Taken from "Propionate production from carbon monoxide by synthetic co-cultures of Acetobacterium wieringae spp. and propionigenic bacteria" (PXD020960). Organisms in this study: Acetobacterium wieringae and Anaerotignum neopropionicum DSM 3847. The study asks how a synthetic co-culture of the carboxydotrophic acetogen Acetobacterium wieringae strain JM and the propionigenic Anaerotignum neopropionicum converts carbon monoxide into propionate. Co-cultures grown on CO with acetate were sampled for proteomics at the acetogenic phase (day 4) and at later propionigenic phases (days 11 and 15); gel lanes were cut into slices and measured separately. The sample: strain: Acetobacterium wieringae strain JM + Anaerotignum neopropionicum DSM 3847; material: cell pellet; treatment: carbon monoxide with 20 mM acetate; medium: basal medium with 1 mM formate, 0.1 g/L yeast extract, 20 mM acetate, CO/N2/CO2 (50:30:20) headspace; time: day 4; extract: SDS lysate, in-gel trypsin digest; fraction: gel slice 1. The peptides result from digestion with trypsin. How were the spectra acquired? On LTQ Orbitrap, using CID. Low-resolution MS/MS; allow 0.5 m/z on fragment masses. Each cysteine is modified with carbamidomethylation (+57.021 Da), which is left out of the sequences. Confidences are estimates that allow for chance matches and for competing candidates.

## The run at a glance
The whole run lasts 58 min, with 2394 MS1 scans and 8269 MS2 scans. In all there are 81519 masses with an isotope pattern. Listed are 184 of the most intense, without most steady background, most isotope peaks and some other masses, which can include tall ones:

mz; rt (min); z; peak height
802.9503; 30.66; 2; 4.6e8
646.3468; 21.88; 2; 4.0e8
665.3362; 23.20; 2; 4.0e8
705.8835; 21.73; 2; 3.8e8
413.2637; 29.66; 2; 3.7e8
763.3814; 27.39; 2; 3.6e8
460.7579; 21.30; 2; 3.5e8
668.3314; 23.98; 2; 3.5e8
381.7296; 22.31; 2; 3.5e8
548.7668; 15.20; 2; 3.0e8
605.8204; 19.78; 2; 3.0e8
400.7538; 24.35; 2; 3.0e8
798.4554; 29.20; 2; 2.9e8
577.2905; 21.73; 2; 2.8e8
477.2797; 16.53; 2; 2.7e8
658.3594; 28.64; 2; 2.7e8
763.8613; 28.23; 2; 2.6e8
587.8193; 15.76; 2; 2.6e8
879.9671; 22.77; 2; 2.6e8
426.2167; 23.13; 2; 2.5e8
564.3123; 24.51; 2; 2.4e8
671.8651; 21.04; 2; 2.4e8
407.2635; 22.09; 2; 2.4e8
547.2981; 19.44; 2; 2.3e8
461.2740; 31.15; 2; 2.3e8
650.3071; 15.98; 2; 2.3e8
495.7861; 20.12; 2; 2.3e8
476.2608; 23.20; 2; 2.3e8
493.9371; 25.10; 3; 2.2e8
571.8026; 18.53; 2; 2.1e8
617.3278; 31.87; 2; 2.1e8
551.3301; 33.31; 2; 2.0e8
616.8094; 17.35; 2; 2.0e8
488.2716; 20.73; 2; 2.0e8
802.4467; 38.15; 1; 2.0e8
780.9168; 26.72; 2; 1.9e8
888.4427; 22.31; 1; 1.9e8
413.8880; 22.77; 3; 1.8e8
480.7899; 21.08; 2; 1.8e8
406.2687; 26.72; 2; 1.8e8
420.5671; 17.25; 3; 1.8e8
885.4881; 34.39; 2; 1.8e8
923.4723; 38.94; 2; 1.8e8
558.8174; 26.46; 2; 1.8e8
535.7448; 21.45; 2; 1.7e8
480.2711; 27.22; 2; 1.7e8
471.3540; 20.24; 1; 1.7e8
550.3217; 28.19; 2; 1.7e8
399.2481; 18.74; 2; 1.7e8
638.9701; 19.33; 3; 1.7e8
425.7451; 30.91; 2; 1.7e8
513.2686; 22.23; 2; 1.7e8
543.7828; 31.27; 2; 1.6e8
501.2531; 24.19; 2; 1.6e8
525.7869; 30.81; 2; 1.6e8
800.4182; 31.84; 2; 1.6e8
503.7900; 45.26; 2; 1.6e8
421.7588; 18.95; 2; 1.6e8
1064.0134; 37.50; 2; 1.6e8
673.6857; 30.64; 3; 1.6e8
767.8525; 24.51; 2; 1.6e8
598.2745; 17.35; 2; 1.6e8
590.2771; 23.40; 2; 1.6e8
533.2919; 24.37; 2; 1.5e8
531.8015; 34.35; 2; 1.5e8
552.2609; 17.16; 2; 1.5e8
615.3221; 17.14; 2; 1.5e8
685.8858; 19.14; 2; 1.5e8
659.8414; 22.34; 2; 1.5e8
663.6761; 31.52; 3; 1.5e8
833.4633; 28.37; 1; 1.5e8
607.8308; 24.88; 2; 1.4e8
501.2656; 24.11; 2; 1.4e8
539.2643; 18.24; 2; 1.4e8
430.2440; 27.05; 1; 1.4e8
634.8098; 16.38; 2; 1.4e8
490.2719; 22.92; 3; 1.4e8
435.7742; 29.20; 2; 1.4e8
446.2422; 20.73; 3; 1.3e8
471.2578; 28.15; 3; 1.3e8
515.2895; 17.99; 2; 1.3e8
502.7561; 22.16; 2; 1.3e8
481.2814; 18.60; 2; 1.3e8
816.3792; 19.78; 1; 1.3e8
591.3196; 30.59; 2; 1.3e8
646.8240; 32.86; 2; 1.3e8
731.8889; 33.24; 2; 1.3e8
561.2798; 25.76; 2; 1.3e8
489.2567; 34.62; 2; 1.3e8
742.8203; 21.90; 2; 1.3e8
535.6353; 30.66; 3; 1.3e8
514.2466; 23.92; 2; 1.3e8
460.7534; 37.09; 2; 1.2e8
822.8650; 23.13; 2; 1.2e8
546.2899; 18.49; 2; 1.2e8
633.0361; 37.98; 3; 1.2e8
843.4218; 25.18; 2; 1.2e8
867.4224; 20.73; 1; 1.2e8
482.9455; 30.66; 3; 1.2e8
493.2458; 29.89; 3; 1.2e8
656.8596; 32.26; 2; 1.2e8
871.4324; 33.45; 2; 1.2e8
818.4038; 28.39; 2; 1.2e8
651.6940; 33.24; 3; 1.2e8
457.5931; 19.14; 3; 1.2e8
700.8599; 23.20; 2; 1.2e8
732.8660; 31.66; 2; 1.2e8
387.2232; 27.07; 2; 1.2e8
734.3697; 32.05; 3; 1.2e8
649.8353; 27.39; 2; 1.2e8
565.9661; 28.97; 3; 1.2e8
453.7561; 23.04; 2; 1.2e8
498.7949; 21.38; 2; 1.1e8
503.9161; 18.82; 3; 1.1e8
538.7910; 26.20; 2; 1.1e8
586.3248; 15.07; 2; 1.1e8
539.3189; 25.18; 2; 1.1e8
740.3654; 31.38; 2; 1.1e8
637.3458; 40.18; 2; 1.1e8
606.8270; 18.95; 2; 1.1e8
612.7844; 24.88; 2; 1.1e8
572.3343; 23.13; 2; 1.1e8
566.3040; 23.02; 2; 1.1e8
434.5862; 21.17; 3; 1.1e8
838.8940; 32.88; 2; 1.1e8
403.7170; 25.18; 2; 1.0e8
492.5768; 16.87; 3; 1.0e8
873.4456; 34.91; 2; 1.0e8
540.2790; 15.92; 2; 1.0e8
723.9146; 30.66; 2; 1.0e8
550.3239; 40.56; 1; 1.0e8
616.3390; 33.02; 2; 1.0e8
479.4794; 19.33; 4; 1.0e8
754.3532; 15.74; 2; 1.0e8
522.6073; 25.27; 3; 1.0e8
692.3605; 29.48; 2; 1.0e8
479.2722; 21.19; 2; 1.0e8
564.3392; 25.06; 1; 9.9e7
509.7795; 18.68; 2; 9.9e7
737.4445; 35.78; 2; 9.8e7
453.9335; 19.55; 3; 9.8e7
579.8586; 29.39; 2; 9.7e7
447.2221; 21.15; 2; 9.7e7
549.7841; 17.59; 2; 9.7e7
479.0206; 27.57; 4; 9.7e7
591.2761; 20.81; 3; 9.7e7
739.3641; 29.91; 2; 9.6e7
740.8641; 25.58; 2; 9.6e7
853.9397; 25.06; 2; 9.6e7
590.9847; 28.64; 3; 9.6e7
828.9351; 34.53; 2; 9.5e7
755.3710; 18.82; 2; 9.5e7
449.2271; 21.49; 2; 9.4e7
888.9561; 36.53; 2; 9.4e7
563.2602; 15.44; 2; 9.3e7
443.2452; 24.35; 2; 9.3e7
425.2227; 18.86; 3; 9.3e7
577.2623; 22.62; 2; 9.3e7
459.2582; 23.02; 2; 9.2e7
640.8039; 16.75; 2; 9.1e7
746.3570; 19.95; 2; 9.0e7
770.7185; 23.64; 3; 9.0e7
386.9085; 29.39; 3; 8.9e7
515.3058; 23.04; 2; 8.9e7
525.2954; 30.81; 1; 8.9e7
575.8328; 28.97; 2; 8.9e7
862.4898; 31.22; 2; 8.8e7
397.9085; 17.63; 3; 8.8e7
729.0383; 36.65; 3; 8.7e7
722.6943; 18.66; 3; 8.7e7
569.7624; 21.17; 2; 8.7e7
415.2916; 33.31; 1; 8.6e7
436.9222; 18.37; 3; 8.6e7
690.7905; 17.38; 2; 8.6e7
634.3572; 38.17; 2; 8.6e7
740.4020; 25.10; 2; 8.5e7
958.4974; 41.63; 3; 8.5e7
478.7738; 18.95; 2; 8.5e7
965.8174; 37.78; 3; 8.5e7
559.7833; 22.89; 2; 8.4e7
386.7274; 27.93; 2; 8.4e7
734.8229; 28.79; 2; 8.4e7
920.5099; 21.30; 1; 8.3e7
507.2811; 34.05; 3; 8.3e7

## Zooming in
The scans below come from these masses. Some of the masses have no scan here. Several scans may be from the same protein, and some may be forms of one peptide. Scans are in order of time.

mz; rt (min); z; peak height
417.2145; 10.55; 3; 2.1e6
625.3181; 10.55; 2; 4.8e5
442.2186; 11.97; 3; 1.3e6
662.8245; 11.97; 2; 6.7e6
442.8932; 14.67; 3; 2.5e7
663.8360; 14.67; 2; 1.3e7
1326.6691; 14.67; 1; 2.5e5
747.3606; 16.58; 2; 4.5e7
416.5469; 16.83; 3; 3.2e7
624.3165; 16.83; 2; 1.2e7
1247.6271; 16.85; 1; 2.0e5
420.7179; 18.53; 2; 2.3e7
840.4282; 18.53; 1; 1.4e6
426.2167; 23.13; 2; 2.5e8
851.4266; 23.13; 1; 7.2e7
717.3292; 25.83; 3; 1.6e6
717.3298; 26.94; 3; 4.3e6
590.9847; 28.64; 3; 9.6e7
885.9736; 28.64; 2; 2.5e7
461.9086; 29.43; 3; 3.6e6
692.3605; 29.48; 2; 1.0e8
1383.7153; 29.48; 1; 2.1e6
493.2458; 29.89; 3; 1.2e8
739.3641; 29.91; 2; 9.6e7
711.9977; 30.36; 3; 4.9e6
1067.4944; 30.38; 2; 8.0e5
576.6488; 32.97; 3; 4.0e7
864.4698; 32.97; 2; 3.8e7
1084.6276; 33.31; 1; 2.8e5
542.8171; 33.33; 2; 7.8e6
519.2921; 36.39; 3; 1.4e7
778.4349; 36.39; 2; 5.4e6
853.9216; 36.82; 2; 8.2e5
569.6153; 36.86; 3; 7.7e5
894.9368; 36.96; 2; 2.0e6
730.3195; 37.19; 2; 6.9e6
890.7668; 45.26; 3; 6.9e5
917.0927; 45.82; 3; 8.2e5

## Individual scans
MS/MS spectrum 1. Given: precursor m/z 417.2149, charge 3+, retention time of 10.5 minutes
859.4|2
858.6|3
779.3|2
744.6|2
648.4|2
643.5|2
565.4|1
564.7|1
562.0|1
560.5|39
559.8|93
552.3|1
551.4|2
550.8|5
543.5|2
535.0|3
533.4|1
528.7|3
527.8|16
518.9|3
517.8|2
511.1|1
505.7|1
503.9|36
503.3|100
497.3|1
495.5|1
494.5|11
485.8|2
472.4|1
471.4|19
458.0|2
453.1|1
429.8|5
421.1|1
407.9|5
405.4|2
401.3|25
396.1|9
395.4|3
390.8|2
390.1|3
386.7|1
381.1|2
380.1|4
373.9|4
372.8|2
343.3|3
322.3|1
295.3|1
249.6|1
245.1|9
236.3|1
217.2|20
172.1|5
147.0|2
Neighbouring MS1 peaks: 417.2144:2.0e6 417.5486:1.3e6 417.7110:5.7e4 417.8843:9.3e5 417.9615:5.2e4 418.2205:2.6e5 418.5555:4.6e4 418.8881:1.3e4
Assignment: MLM[Oxidation]NTGDKPVK
Probability correct: 99%
From: Glycerol kinase (glpK, A0A5D0WH57)
Annotated peaks:
559.8 y10++
217.2 a2
471.4 y4
245.1 b2
550.8 y10-H2O++
429.8 y8++
172.1 y3++
390.1 b7++
343.3 y3
858.6 y8
543.5 b10-H2O++
147.0 y1
472.4 y4 isotope

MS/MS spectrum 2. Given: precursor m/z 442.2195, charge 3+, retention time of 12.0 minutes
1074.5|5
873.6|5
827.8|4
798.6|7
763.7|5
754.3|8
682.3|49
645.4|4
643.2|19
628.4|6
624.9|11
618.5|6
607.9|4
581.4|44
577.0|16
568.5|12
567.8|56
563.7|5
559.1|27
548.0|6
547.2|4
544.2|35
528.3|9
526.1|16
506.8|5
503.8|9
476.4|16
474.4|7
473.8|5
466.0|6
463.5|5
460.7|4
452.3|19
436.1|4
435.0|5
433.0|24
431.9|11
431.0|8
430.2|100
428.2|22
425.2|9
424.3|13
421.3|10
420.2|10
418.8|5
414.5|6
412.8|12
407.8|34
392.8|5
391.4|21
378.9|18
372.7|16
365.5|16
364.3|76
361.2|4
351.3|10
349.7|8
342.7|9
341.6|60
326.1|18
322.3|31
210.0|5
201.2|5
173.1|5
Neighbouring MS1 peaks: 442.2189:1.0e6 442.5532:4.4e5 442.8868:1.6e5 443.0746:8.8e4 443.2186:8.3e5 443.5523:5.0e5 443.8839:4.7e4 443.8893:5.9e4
Assignment: ATQSGVVTEAM[Oxidation]SK
Probability correct: 85%
From: Glycerol kinase (glpK, A0A5D0WH57)
Annotated peaks:
341.6 y6++
567.8 y11-H2O++
682.3 y6
581.4 y5
544.2 b6
322.3 b7++
428.2 b9-H2O++ or b5-NH3
391.4 y7++
452.3 y4
643.2 b7
372.7 b8++
577.0 y11++
503.8 y10-H2O++
173.1 b2

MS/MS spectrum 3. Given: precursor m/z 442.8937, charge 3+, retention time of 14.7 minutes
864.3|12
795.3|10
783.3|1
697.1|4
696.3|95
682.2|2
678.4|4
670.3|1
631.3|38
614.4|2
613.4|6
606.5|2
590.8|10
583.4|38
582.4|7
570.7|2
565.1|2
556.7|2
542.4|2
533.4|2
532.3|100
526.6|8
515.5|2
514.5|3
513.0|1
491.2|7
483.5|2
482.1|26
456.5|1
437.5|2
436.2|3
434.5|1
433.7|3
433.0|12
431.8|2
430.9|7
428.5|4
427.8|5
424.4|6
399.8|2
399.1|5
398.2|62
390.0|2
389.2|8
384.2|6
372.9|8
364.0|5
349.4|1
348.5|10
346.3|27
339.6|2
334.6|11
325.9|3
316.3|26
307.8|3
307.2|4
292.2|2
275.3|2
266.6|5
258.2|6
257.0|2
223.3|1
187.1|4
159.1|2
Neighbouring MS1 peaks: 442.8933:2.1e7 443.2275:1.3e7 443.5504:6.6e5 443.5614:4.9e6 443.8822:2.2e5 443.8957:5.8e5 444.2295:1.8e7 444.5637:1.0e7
Assignment: NHDSEIVSVAQK
Probability correct: 99%
From: Glycerol kinase (glpK, A0A5D0WH57)
Annotated peaks:
532.3 y5
696.3 b6
398.2 b7++
631.3 y6
583.4 b5
346.3 y3
482.1 b9-H2O++
316.3 y6++
864.3 b8-H2O
590.8 b11++
348.5 b6++
795.3 b7
389.2 b7-H2O++
372.9 y7++
526.6 b10++
491.2 b9++
258.2 y2-NH3
697.1 b6 isotope
436.2 b4-H2O
533.4 y5 isotope

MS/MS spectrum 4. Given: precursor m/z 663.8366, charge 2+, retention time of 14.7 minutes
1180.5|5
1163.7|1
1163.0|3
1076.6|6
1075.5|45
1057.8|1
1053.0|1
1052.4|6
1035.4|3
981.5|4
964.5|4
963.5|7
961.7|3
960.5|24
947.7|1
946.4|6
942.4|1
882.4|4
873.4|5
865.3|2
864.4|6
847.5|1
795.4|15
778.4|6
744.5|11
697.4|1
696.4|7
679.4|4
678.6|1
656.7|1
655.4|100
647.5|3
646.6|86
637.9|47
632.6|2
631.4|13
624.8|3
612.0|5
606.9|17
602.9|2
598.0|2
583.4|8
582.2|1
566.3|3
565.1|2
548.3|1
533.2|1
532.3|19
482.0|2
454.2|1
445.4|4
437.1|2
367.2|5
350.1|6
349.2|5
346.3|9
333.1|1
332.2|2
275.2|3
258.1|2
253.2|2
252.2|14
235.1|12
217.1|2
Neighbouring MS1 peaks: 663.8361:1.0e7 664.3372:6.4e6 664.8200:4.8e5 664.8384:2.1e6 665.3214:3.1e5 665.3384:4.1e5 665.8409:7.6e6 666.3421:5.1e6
The same neutral mass as scan 3, at another charge and at about the same time. The peaks in common include scan 3's b5, b6, b7, y3, y5 and y6.
Assignment: NHDSEIVSVAQK
Probability correct: 99%
From: Glycerol kinase (glpK, A0A5D0WH57)
Annotated peaks:
1075.5 y10
960.5 y9
532.3 y5
606.9 y11++
795.4 b7
252.2 b2
631.4 y6
235.1 b2-NH3
744.5 y7
346.3 y3
583.4 b5
696.4 b6
963.5 b9-H2O
350.1 b3-NH3
778.4 b7-NH3
1076.6 y10 isotope
864.4 b8-H2O
1052.4 b10
1180.5 b11
367.2 b3
349.2 b3-H2O
873.4 y8
882.4 b8
445.4 y4
981.5 b9
679.4 b6-NH3
566.3 b5-NH3
1035.4 b10-NH3
961.7 y9 isotope
275.2 y2
258.1 y2-NH3
437.1 b4-NH3
697.4 b6 isotope
533.2 y5 isotope

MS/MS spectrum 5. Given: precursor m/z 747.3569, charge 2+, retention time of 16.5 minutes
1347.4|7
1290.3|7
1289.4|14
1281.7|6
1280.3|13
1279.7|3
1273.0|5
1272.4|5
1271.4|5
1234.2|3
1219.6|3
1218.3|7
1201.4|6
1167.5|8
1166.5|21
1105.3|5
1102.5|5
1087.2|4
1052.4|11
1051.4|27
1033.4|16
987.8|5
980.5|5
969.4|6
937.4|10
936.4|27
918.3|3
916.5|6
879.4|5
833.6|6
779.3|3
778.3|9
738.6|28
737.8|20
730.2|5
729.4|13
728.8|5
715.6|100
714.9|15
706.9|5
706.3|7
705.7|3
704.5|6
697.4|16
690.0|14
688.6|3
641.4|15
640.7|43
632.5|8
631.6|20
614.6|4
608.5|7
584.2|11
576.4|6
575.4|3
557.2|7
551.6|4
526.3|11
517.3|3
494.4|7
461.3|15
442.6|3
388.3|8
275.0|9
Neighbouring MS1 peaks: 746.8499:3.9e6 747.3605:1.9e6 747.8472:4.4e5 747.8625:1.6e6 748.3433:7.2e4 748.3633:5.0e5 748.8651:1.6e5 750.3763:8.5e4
Assignment: DVLDAM[Oxidation]EKDSNIK
Probability correct: 90%
Not ruled out: VLNDDGTM[Oxidation]NELAGK picked at isotope +1, 5%
Different peptides fit this precursor.
From: Glycerol kinase (glpK, A0A5D0WH57)
Annotated peaks, taking the likeliest candidate:
640.7 y11++
738.6 p-H2O++
1051.4 y9
1166.5 y10
1033.4 b9
461.3 y4
690.0 y12++
1052.4 y9 isotope
584.2 y10++
526.3 y9++
1167.5 y10 isotope
1347.4 b12
576.4 y5
704.5 y6
1102.5 b10-H2O
980.5 y8
1279.7 y11
705.7 y6 isotope
918.3 b8

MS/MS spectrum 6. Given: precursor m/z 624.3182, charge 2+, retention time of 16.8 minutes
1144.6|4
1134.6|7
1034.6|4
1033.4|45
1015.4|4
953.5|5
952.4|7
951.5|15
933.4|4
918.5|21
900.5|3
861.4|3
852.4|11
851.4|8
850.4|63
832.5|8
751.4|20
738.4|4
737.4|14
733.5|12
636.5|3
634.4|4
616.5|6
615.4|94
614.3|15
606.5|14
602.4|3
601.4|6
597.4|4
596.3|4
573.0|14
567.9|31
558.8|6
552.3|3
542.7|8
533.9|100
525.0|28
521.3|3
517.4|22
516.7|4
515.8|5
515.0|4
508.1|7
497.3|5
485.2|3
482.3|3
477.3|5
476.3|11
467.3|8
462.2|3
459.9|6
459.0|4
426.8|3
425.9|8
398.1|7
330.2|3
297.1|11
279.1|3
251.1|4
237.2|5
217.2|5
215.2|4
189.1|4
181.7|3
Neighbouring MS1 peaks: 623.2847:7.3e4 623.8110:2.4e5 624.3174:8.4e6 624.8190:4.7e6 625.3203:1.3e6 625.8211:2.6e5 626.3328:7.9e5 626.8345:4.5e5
Assignment: LTDGKVHVTDY
Probability correct: 99%
From: Glycerol kinase (glpK, A0A5D0WH57)
Annotated peaks:
533.9 b10++
615.4 p-H2O++
850.4 b8
1033.4 y9
567.9 y10++
517.4 y9++
918.5 y8
751.4 b7
951.5 b9
614.3 b6
733.5 y6 or b7-H2O
297.1 y2
476.3 b9++
467.3 b9-H2O++
851.4 b8 isotope
425.9 b8++
832.5 b8-H2O
952.4 b9 isotope
398.1 y3
1134.6 y10
1015.4 y9-H2O
596.3 b6-H2O
1034.6 y9 isotope
634.4 y5
215.2 b2
330.2 b3
861.4 y7
279.1 y2-H2O

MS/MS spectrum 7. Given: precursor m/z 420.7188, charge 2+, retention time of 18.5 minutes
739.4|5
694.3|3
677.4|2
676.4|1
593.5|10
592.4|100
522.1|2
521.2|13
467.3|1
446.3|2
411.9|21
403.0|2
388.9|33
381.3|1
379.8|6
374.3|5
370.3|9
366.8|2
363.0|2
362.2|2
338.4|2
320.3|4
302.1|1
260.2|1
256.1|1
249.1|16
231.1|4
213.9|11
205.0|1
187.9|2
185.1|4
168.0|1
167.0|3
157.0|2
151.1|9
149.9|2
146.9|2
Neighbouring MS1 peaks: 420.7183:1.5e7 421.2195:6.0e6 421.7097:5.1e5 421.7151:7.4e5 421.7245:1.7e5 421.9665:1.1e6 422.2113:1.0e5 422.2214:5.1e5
Assignment: TM[Oxidation]AFNIK
Probability correct: 99%
From: Glycerol kinase (glpK, A0A5D0WH57)
Annotated peaks:
592.4 y5
411.9 p-H2O++
249.1 b2
521.2 y4
593.5 y5 isotope
370.3 y6++
739.4 y6
374.3 y3
231.1 b2-H2O
320.3 b3
694.3 b6
522.1 y4 isotope
260.2 y2

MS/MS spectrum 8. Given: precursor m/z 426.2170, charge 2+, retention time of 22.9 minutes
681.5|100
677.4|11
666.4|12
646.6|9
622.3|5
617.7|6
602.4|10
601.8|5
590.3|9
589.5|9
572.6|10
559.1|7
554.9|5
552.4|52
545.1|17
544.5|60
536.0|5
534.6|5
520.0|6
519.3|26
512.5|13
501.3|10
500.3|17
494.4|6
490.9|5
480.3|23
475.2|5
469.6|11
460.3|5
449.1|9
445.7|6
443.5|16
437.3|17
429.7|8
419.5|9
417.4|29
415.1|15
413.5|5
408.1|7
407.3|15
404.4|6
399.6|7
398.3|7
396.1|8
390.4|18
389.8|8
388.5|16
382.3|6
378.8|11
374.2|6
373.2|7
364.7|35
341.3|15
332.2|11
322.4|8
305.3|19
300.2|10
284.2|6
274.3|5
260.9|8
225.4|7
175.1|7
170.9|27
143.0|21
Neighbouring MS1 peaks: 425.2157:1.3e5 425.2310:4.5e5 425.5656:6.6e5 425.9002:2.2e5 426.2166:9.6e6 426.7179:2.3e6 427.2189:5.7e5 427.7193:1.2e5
Assignment: GLEDYVR
Probability correct: 95%
From: Glycerol kinase (glpK, A0A5D0WH57)
Annotated peaks:
681.5 y5
552.4 y4
417.4 p-H2O++
143.0 a2
437.3 y3
415.1 b4
341.3 y5++
677.4 b6
300.2 b3
175.1 y1
274.3 y2

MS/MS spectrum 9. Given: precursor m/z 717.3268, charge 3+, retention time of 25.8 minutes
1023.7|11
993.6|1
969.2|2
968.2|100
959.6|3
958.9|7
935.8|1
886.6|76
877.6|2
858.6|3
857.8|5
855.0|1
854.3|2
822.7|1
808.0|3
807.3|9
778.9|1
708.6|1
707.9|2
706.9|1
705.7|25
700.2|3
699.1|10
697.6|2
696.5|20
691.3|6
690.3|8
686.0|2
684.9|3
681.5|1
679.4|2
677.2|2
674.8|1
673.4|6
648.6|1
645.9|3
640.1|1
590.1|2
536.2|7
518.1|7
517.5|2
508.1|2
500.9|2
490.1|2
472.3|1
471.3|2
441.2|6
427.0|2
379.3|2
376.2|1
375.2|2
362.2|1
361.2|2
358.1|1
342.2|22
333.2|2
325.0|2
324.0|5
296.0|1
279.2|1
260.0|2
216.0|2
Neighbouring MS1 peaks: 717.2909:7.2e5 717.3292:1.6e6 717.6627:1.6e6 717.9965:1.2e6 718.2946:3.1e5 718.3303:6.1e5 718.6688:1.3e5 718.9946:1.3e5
Assignment: NTYGTGCFM[Oxidation]LMNTGDKPVK
Probability correct: 45%
Not ruled out: NTYGTGCFMLM[Oxidation]NTGDKPVK, 45%
Too few site-determining ions to place the modification firmly.
From: Glycerol kinase (glpK, A0A5D0WH57)
Annotated peaks, taking the likeliest candidate:
968.2 y17++
886.6 y16++
699.1 y12++
807.3 y14++
361.2 b3-H2O
379.3 b3
471.3 y4

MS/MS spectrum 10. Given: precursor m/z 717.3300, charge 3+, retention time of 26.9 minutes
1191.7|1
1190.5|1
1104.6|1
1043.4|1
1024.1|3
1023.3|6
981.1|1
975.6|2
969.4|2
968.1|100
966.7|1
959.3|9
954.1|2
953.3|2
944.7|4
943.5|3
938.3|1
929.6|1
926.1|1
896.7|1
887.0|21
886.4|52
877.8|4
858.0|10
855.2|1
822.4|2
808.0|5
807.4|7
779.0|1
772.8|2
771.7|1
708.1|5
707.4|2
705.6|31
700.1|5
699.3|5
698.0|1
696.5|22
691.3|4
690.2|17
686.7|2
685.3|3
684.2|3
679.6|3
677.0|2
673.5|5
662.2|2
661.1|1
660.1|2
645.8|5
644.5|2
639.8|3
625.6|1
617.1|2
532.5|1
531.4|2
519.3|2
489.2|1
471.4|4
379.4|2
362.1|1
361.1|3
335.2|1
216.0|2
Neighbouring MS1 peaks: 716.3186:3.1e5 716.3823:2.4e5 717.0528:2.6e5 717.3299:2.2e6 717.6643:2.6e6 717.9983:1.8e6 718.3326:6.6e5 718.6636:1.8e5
Assignment: NTYGTGCFM[Oxidation]LMNTGDKPVK
Probability correct: 55%
Not ruled out: NTYGTGCFMLM[Oxidation]NTGDKPVK, 40%
Too few site-determining ions to place the modification firmly.
From: Glycerol kinase (glpK, A0A5D0WH57)
Annotated peaks, taking the likeliest candidate:
968.1 y17++
886.4 y16++
690.2 y12-H2O++ or y12-NH3++
858.0 y15++
959.3 y17-H2O++ or y17-NH3++
807.4 y14++
645.8 y17+++
471.4 y4
361.1 b3-H2O
679.6 y18+++

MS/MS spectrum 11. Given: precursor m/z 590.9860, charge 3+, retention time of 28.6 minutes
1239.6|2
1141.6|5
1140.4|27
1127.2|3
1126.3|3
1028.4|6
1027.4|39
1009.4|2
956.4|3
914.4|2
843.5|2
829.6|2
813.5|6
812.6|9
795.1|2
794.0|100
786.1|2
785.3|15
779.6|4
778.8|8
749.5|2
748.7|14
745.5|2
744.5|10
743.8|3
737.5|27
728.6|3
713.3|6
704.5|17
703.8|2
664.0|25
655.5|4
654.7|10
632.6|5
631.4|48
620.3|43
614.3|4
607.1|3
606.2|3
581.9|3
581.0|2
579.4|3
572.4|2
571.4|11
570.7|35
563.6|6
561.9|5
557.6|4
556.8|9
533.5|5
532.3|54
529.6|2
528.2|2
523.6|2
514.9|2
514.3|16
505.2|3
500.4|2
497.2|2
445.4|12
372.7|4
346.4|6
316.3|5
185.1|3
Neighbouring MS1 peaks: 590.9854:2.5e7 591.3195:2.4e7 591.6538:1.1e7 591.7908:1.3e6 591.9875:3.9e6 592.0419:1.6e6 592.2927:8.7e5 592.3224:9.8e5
Relative to scan 3, this peptide measures about 444.28 Da heavier. Shared peaks include that scan's y3, y5, y6 and y6++. Moved by the same mass, divided by the ion's charge: that scan's b5 to 1027.4 (b9 here), b6 to 1140.4 (b10 here), b6++ to 570.7 (b10++ here), b7 to 1239.6 (b11 here), b7++ to 620.3 (b11++ here).
Assignment: AILFNHDSEIVSVAQK
Probability correct: 99%
From: Glycerol kinase (glpK, A0A5D0WH57)
Annotated peaks:
794.0 y14++
532.3 y5
631.4 y6
620.3 b11++
1027.4 b9
570.7 b10++
1140.4 b10
737.5 y13++
664.0 y12++ or b12++
704.5 b13-H2O++
514.3 b9++ or y5-H2O
785.3 y14-H2O++ or y14-NH3++
748.7 b14++
445.4 y4 or b4
744.5 y7
1028.4 b9 isotope
346.4 y3
632.6 y6 isotope
316.3 y6++
533.5 y5 isotope
185.1 b2
745.5 y7 isotope
1239.6 b11

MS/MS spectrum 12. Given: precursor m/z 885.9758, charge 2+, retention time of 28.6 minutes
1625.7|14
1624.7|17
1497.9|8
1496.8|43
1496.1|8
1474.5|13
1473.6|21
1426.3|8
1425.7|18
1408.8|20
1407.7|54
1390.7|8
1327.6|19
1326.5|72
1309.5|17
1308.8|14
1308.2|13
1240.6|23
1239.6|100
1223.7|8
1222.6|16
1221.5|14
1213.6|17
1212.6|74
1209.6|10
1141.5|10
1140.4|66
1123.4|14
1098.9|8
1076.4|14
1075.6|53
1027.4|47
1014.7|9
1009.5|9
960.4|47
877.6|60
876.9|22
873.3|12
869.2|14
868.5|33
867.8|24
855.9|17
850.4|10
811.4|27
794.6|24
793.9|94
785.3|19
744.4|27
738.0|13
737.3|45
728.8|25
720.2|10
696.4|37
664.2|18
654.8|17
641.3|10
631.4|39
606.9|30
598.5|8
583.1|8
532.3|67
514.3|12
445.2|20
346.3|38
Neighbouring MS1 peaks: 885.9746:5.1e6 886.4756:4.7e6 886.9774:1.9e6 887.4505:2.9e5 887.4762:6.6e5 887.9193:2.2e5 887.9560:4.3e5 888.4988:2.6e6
Same neutral mass as scan 11, at another charge and at about the same time. The peaks in common include that scan's b9, b11, y3, y5, y6, y7, y13++ and y14++.
Assignment: AILFNHDSEIVSVAQK
Probability correct: 99%
From: Glycerol kinase (glpK, A0A5D0WH57)
Annotated peaks:
1239.6 b11
793.9 y14++
1212.6 y11
1326.5 y12
532.3 y5
1407.7 b13-H2O
1075.6 y10
1027.4 b9
960.4 y9
737.3 y13++
1496.8 b14
631.4 y6
346.3 y3
696.4 b6
606.9 y11++
744.4 y7
811.4 b7
1240.6 b11 isotope
876.9 p-H2O++
1473.6 y13
1408.8 b13-H2O isotope
445.2 y4 or b4
1327.6 y12 isotope
1425.7 b13
1624.7 b15
1213.6 y11 isotope
1309.5 b12-NH3 or y12-NH3
654.8 y12-H2O++ or b12-H2O++
1222.6 b11-NH3
1625.7 b15 isotope
1076.4 y10 isotope
1123.4 b10-NH3
1221.5 b11-H2O
1474.5 y13 isotope
873.3 y8
514.3 y5-H2O or b9++
850.4 y15++
1009.5 b9-H2O
1497.9 b14 isotope
1223.7 b11-NH3 isotope

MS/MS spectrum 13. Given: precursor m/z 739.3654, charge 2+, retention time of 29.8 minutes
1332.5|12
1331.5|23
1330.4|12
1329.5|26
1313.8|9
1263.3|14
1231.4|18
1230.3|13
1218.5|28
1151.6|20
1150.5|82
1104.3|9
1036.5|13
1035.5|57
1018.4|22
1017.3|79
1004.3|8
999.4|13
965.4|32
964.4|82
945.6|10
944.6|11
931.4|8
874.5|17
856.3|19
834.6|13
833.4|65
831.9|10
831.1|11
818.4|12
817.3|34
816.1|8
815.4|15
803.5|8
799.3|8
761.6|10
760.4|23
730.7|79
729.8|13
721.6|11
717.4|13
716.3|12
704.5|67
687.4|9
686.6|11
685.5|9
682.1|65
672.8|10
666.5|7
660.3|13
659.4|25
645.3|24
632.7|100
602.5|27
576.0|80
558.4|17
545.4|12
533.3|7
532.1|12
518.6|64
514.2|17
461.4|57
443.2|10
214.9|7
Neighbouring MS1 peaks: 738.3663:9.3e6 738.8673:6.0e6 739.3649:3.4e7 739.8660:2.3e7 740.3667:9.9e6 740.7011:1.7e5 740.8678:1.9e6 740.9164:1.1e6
Relative to scan 5, this peptide measures about 15.98 Da lighter. Recurring here: scan 5's y4 and y6. Moved by the same mass, divided by the ion's charge: that scan's b9 to 1017.3, b12 to 1331.5, y8 to 964.4, y9 to 1035.5, y9++ to 518.6.
Assignment: DVLDAMEKDSNIK
Probability correct: 99%
From: Glycerol kinase (glpK, A0A5D0WH57)
Annotated peaks:
632.7 y11++
964.4 y8
1150.5 y10
576.0 y10++ or y5
1017.3 b9
730.7 p-H2O++
704.5 y6
682.1 y12++
833.4 y7
518.6 y9++
1035.5 y9
461.4 y4
965.4 y8 isotope
1218.5 b11
645.3 b6
1331.5 b12
1018.4 b9 isotope
1151.6 y10 isotope
514.2 b5
815.4 y7-H2O
1263.3 y11
1036.5 y9 isotope
999.4 b9-H2O
1332.5 b12 isotope
443.2 b4
1104.3 b10
816.1 y7-NH3
214.9 b2
666.5 b12++

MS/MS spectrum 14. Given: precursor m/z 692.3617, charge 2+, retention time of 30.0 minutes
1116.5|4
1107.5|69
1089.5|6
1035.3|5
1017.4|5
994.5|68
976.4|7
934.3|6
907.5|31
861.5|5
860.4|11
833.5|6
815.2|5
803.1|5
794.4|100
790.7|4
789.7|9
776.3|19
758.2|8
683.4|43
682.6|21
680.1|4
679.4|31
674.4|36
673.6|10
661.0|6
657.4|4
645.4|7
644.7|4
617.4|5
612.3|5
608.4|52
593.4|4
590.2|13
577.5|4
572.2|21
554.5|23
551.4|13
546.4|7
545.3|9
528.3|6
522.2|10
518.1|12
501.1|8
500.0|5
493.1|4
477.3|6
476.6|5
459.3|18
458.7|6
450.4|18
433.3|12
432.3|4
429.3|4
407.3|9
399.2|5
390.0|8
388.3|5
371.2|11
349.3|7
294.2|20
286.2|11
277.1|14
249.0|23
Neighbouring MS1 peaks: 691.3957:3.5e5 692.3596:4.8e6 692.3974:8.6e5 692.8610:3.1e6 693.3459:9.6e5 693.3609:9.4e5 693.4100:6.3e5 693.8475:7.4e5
Assignment: YILSLDAGTTSSR
Probability correct: 99%
From: Glycerol kinase (glpK, A0A5D0WH57)
Annotated peaks:
794.4 y8
1107.5 y11
994.5 y10
608.4 y6
683.4 p-H2O++
907.5 y9
679.4 y7
554.5 y11++
776.3 b7 or y8-H2O
450.4 y4
459.3 b4-H2O
277.1 b2
551.4 y5
433.3 y4-NH3
545.3 y11-H2O++
349.3 y3
976.4 y10-H2O
833.5 b8
1089.5 y11-H2O
477.3 b4
432.3 y4-H2O

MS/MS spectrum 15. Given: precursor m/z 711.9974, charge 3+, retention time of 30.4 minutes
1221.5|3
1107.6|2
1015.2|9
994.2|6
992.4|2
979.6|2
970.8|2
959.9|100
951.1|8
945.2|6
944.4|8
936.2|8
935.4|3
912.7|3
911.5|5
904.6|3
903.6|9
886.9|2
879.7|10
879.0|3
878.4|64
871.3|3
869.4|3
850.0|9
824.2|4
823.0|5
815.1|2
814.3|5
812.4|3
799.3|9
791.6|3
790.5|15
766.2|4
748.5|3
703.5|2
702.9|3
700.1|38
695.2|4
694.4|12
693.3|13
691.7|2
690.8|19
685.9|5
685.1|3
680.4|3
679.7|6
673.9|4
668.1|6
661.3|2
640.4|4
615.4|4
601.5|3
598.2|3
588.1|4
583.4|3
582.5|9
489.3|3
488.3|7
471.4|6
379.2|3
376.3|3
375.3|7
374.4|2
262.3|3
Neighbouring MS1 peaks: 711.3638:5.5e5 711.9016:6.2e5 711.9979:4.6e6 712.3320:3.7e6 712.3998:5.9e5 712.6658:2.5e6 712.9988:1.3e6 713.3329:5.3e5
Assignment: NTYGTGCFMLMNTGDKPVK
Probability correct: 90%
From: Glycerol kinase (glpK, A0A5D0WH57)
Annotated peaks:
959.9 y17++
878.4 y16++
690.8 y12++
790.5 y14-H2O++
799.3 y14++
850.0 y15++
936.2 b17-H2O++
951.1 y17-H2O++
471.4 y4
379.2 b3

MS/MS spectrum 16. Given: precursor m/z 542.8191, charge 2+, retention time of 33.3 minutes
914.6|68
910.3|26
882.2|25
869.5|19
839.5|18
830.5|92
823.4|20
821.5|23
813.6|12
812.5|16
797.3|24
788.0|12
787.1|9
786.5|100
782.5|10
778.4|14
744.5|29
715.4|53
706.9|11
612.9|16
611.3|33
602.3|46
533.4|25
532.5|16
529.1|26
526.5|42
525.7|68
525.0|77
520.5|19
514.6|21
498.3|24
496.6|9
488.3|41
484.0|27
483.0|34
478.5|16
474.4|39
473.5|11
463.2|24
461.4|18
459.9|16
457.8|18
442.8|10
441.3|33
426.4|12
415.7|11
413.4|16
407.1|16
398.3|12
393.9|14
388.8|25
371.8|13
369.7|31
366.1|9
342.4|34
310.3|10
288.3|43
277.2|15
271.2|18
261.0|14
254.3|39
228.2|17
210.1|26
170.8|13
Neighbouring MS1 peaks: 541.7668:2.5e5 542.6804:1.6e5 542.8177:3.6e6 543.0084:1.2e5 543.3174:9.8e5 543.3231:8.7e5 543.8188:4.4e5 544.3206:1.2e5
Assignment: VAGAAIQWLR
Probability correct: 99%
From: Glycerol kinase (glpK, A0A5D0WH57)
Annotated peaks:
786.5 y6
914.6 y8
715.4 y5
602.3 y4
288.3 y2
474.4 y3
611.3 b7
210.1 b3-H2O
910.3 b9
797.3 b8
271.2 a4 or y2-NH3
457.8 y8++
228.2 b3
393.9 y6++

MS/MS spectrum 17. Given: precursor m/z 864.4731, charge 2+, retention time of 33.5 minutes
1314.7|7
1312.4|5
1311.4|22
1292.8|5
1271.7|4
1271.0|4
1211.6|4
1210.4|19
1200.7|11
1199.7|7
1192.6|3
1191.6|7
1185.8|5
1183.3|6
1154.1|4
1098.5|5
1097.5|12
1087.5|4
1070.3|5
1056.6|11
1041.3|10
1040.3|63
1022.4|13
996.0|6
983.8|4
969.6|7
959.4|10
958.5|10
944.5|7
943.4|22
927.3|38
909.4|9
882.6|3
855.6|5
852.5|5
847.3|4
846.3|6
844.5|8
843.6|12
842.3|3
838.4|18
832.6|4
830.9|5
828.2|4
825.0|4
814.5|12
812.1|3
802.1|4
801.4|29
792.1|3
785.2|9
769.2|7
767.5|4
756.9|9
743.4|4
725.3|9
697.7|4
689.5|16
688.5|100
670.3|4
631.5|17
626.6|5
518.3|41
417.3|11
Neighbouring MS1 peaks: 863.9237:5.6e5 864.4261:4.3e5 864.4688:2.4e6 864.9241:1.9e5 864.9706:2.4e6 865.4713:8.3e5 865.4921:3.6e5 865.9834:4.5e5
Assignment: IGATAEEIAAIGITNQR
Probability correct: 99%
From: Glycerol kinase (glpK, A0A5D0WH57)
Annotated peaks:
688.5 y6
1040.3 b11
518.3 y4
927.3 b10
801.4 y7
943.4 y9
1311.4 b14
1210.4 b13
838.4 b9-H2O
631.5 y5
689.5 y6 isotope
1022.4 b11-H2O
1097.5 b12
417.3 y3
1056.6 y10
1041.3 b11 isotope
785.2 b8
909.4 b10-H2O
1314.7 y12
944.5 y9 isotope
1312.4 b14 isotope
1098.5 b12 isotope
670.3 y6-H2O

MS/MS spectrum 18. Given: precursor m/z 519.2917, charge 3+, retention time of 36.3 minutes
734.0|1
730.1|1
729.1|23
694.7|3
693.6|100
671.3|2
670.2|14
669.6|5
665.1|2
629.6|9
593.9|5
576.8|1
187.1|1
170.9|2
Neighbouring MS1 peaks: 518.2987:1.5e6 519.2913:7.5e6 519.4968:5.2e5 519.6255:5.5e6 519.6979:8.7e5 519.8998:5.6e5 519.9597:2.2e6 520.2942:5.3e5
Assignment: VAGAAIQWLRDEVK
Probability correct: 90%
From: Glycerol kinase (glpK, A0A5D0WH57)
Annotated peaks:
693.6 y12++
729.1 y13++
629.6 y10++
593.9 y9++
665.1 y11++

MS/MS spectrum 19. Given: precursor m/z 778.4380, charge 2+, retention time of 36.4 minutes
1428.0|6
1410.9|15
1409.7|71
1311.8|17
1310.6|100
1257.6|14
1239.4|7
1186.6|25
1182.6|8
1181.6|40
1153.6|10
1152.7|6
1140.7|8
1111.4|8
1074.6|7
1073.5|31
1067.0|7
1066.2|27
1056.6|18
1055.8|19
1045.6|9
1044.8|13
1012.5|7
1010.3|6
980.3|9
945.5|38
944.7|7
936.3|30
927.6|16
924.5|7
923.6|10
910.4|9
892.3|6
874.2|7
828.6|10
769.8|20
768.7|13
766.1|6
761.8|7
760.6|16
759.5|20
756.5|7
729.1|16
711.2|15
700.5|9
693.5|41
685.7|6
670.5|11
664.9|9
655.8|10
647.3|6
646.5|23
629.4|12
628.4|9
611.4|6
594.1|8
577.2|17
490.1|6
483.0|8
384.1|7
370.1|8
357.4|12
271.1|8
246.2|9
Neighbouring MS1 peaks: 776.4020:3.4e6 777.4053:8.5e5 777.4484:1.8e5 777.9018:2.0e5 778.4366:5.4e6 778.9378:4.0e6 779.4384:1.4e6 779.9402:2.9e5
Same neutral mass as scan 18, in a different charge state and at about the same time. Recurring here: that scan's y11++, y12++ and y13++.
Assignment: VAGAAIQWLRDEVK
Probability correct: 99%
From: Glycerol kinase (glpK, A0A5D0WH57)
Annotated peaks:
1310.6 b12
1409.7 b13
693.5 y12++
1181.6 b11
945.5 y7
1073.5 y8
1186.6 y9
646.5 y5
759.5 y6
729.1 y13++
1257.6 y10
629.4 y10++ or y5-NH3
655.8 b12++ or y11-H2O++
1153.6 a11
246.2 y2
664.9 y11++
910.4 b9
628.4 y5-H2O
1182.6 b11 isotope
594.1 y9++ or b7-NH3
370.1 b5
483.0 b6
271.1 a4
1074.6 y8 isotope
611.4 b7
490.1 y4
892.3 b9-H2O

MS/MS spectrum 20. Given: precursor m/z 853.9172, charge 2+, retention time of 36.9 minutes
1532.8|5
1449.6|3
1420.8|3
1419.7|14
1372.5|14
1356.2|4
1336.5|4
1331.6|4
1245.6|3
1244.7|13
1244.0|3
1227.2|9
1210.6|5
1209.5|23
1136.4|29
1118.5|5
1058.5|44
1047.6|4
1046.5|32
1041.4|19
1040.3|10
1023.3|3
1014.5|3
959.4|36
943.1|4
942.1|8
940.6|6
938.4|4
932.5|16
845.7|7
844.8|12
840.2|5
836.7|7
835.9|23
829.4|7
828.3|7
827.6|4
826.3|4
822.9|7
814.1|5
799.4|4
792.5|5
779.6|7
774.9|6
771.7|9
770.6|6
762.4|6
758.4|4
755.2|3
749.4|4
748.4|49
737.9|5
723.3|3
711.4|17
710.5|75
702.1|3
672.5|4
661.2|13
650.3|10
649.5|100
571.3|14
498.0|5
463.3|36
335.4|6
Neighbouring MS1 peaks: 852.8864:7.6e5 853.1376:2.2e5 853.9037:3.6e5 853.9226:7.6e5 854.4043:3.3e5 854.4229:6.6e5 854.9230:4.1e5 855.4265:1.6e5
Assignment: TGEPIYNAIVWQCR
Probability correct: 99%
From: Glycerol kinase (glpK, A0A5D0WH57)
Annotated peaks:
649.5 y4
710.5 y11++
748.4 y5
1058.5 b10
959.4 b9
463.3 y3
1046.5 y8
1209.5 y9
1041.4 b10-NH3
932.5 y7
1419.7 y11
1372.5 b12
661.2 b6
1244.7 b11
844.8 p-H2O++
650.3 y4 isotope
829.4 b8-NH3
828.3 b8-H2O
774.9 y12++
1532.8 b13
1210.6 y9 isotope
1047.6 y8 isotope
758.4 b7-NH3
749.4 y5 isotope
1420.8 y11 isotope
1245.6 b11 isotope

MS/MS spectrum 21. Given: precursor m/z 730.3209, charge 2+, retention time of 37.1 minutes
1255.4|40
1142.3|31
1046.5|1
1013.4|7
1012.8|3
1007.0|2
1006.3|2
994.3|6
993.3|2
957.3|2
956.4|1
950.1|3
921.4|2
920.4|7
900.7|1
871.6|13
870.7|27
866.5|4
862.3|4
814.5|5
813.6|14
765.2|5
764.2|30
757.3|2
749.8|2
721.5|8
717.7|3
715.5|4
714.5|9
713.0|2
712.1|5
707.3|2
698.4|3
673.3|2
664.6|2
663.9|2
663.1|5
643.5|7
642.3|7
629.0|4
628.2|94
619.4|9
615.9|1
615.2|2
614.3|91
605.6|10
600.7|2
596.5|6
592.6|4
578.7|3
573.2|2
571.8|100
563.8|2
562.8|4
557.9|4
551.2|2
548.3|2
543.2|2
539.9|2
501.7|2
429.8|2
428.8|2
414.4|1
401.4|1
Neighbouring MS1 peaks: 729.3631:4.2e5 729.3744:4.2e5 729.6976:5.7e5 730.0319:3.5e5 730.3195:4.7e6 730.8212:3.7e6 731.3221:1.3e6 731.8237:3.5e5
Assignment: AGWVEHDAM[Oxidation]EIW
Probability correct: 98%
From: Glycerol kinase (glpK, A0A5D0WH57)
Annotated peaks:
571.8 b10++
628.2 b11++
1255.4 b11
1142.3 b10
619.4 b11-H2O++
721.5 p-H2O++
1013.4 b9
866.5 b8
543.2 b5

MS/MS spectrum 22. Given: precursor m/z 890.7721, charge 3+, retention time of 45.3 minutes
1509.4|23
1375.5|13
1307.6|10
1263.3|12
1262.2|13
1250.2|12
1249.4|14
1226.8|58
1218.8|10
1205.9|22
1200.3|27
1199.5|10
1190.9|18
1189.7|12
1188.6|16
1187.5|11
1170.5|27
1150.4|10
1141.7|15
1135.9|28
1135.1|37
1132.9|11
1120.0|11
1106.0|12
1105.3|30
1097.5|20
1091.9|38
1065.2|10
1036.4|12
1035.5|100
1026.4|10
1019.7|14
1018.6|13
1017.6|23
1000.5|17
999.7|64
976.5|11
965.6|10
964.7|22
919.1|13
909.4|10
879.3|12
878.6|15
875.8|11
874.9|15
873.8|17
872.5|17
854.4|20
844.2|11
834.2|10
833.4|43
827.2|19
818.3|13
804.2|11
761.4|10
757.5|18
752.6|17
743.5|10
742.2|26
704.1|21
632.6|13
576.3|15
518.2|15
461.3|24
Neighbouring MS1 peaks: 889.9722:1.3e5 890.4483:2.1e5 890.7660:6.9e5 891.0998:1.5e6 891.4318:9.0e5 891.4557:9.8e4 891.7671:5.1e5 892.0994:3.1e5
Assignment: ATVESLAYQTKDVLDAMEKDSNIK picked at isotope +1
Probability correct: 40%
Not ruled out: ATVESLAYQTKDVLDAMEKDSN[Deamidated]IK, 30%; ATVESLAYQ[Deamidated]TKDVLDAMEKDSNIK, 10%
From: Glycerol kinase (glpK, A0A5D0WH57), if the peptide is right
Annotated peaks, taking the likeliest candidate:
1035.5 y9
999.7 y17++
833.4 y7
1091.9 y19++
1135.1 y20++
1105.3 b20++
461.3 y4
1205.9 b22++
704.1 b13++ or y6
854.4 y15++
576.3 y5
1249.4 y22++
1262.2 b23++
919.1 b17++
1036.4 y9 isotope
804.2 b22+++
1307.6 b12
834.2 y7 isotope
1199.5 y21++
1150.4 y10

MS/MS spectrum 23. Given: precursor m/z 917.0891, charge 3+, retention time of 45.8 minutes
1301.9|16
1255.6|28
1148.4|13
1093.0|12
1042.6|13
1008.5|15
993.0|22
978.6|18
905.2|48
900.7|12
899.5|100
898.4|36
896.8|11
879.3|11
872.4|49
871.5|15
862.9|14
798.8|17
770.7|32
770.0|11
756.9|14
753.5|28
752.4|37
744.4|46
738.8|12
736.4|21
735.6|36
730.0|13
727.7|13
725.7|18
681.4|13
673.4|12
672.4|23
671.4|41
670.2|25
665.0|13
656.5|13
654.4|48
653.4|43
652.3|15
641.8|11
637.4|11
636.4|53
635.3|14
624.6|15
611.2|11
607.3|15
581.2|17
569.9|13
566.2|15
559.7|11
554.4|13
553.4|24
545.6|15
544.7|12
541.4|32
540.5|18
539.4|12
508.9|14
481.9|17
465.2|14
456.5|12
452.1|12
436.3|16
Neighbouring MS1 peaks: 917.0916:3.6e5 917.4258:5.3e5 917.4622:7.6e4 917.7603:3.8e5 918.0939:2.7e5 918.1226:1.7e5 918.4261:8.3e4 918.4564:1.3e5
Assignment: AGWVEHDAM[Oxidation]EIWATQSGVVTEAMSK
Probability correct: 90%
From: Glycerol kinase (glpK, A0A5D0WH57)
Annotated peaks:
1255.6 b11
993.0 b18++
436.3 y4
871.5 b15++
1008.5 y10
756.9 b13++
1042.6 b19++
1093.0 b20++

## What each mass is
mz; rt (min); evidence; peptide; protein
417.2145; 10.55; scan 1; MLM[Oxidation]NTGDKPVK; glpK
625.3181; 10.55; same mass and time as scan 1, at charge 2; MLM[Oxidation]NTGDKPVK; glpK
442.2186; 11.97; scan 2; ATQSGVVTEAM[Oxidation]SK; glpK
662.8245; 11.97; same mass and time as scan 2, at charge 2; ATQSGVVTEAM[Oxidation]SK; glpK
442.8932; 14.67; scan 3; NHDSEIVSVAQK; glpK
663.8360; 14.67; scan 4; NHDSEIVSVAQK; glpK
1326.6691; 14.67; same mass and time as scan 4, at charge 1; NHDSEIVSVAQK; glpK
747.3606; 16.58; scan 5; DVLDAM[Oxidation]EKDSNIK; glpK
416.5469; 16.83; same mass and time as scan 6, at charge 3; LTDGKVHVTDY; glpK
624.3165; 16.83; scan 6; LTDGKVHVTDY; glpK
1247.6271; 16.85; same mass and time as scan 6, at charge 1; LTDGKVHVTDY; glpK
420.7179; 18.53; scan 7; TM[Oxidation]AFNIK; glpK
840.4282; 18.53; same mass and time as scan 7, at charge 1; TM[Oxidation]AFNIK; glpK
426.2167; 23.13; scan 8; GLEDYVR; glpK
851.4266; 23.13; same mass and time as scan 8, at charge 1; GLEDYVR; glpK
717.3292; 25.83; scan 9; NTYGTGCFM[Oxidation]LMNTGDKPVK (site uncertain); glpK
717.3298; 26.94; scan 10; NTYGTGCFM[Oxidation]LMNTGDKPVK (site uncertain); glpK
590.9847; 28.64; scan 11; AILFNHDSEIVSVAQK; glpK
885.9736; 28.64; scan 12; AILFNHDSEIVSVAQK; glpK
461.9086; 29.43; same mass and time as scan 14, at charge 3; YILSLDAGTTSSR; glpK
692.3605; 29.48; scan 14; YILSLDAGTTSSR; glpK
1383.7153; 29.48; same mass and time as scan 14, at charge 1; YILSLDAGTTSSR; glpK
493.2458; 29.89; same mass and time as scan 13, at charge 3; DVLDAMEKDSNIK; glpK
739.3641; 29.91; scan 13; DVLDAMEKDSNIK; glpK
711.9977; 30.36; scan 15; NTYGTGCFMLMNTGDKPVK; glpK
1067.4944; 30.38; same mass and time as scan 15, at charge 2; NTYGTGCFMLMNTGDKPVK; glpK
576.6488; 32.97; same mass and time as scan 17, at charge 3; IGATAEEIAAIGITNQR; glpK
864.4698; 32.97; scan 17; IGATAEEIAAIGITNQR; glpK
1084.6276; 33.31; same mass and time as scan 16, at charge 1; VAGAAIQWLR; glpK
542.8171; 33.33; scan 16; VAGAAIQWLR; glpK
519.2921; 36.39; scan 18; VAGAAIQWLRDEVK; glpK
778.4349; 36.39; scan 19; VAGAAIQWLRDEVK; glpK
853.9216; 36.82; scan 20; TGEPIYNAIVWQCR; glpK
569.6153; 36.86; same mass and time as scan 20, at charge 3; TGEPIYNAIVWQCR; glpK
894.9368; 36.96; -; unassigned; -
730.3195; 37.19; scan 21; AGWVEHDAM[Oxidation]EIW; glpK
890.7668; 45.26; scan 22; ATVESLAYQTKDVLDAMEKDSNIK picked at isotope +1 (only a guess); glpK, if the peptide is right
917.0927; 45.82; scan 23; AGWVEHDAM[Oxidation]EIWATQSGVVTEAMSK; glpK

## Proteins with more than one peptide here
- Scans 1, 2, 3, 4, 5, 6, 7, 8, 9, 10, 11, 12, 13, 14, 15, 16, 17, 18, 19, 20, 21 and 23: 16 peptides of Glycerol kinase (glpK, A0A5D0WH57). These scans cover residues 4-32, 41-82, 92-105, 118-124, 172-182, 188-194, 259-277, 304-317 and 386-398 of its 496 residues. Scan 22 may belong here too.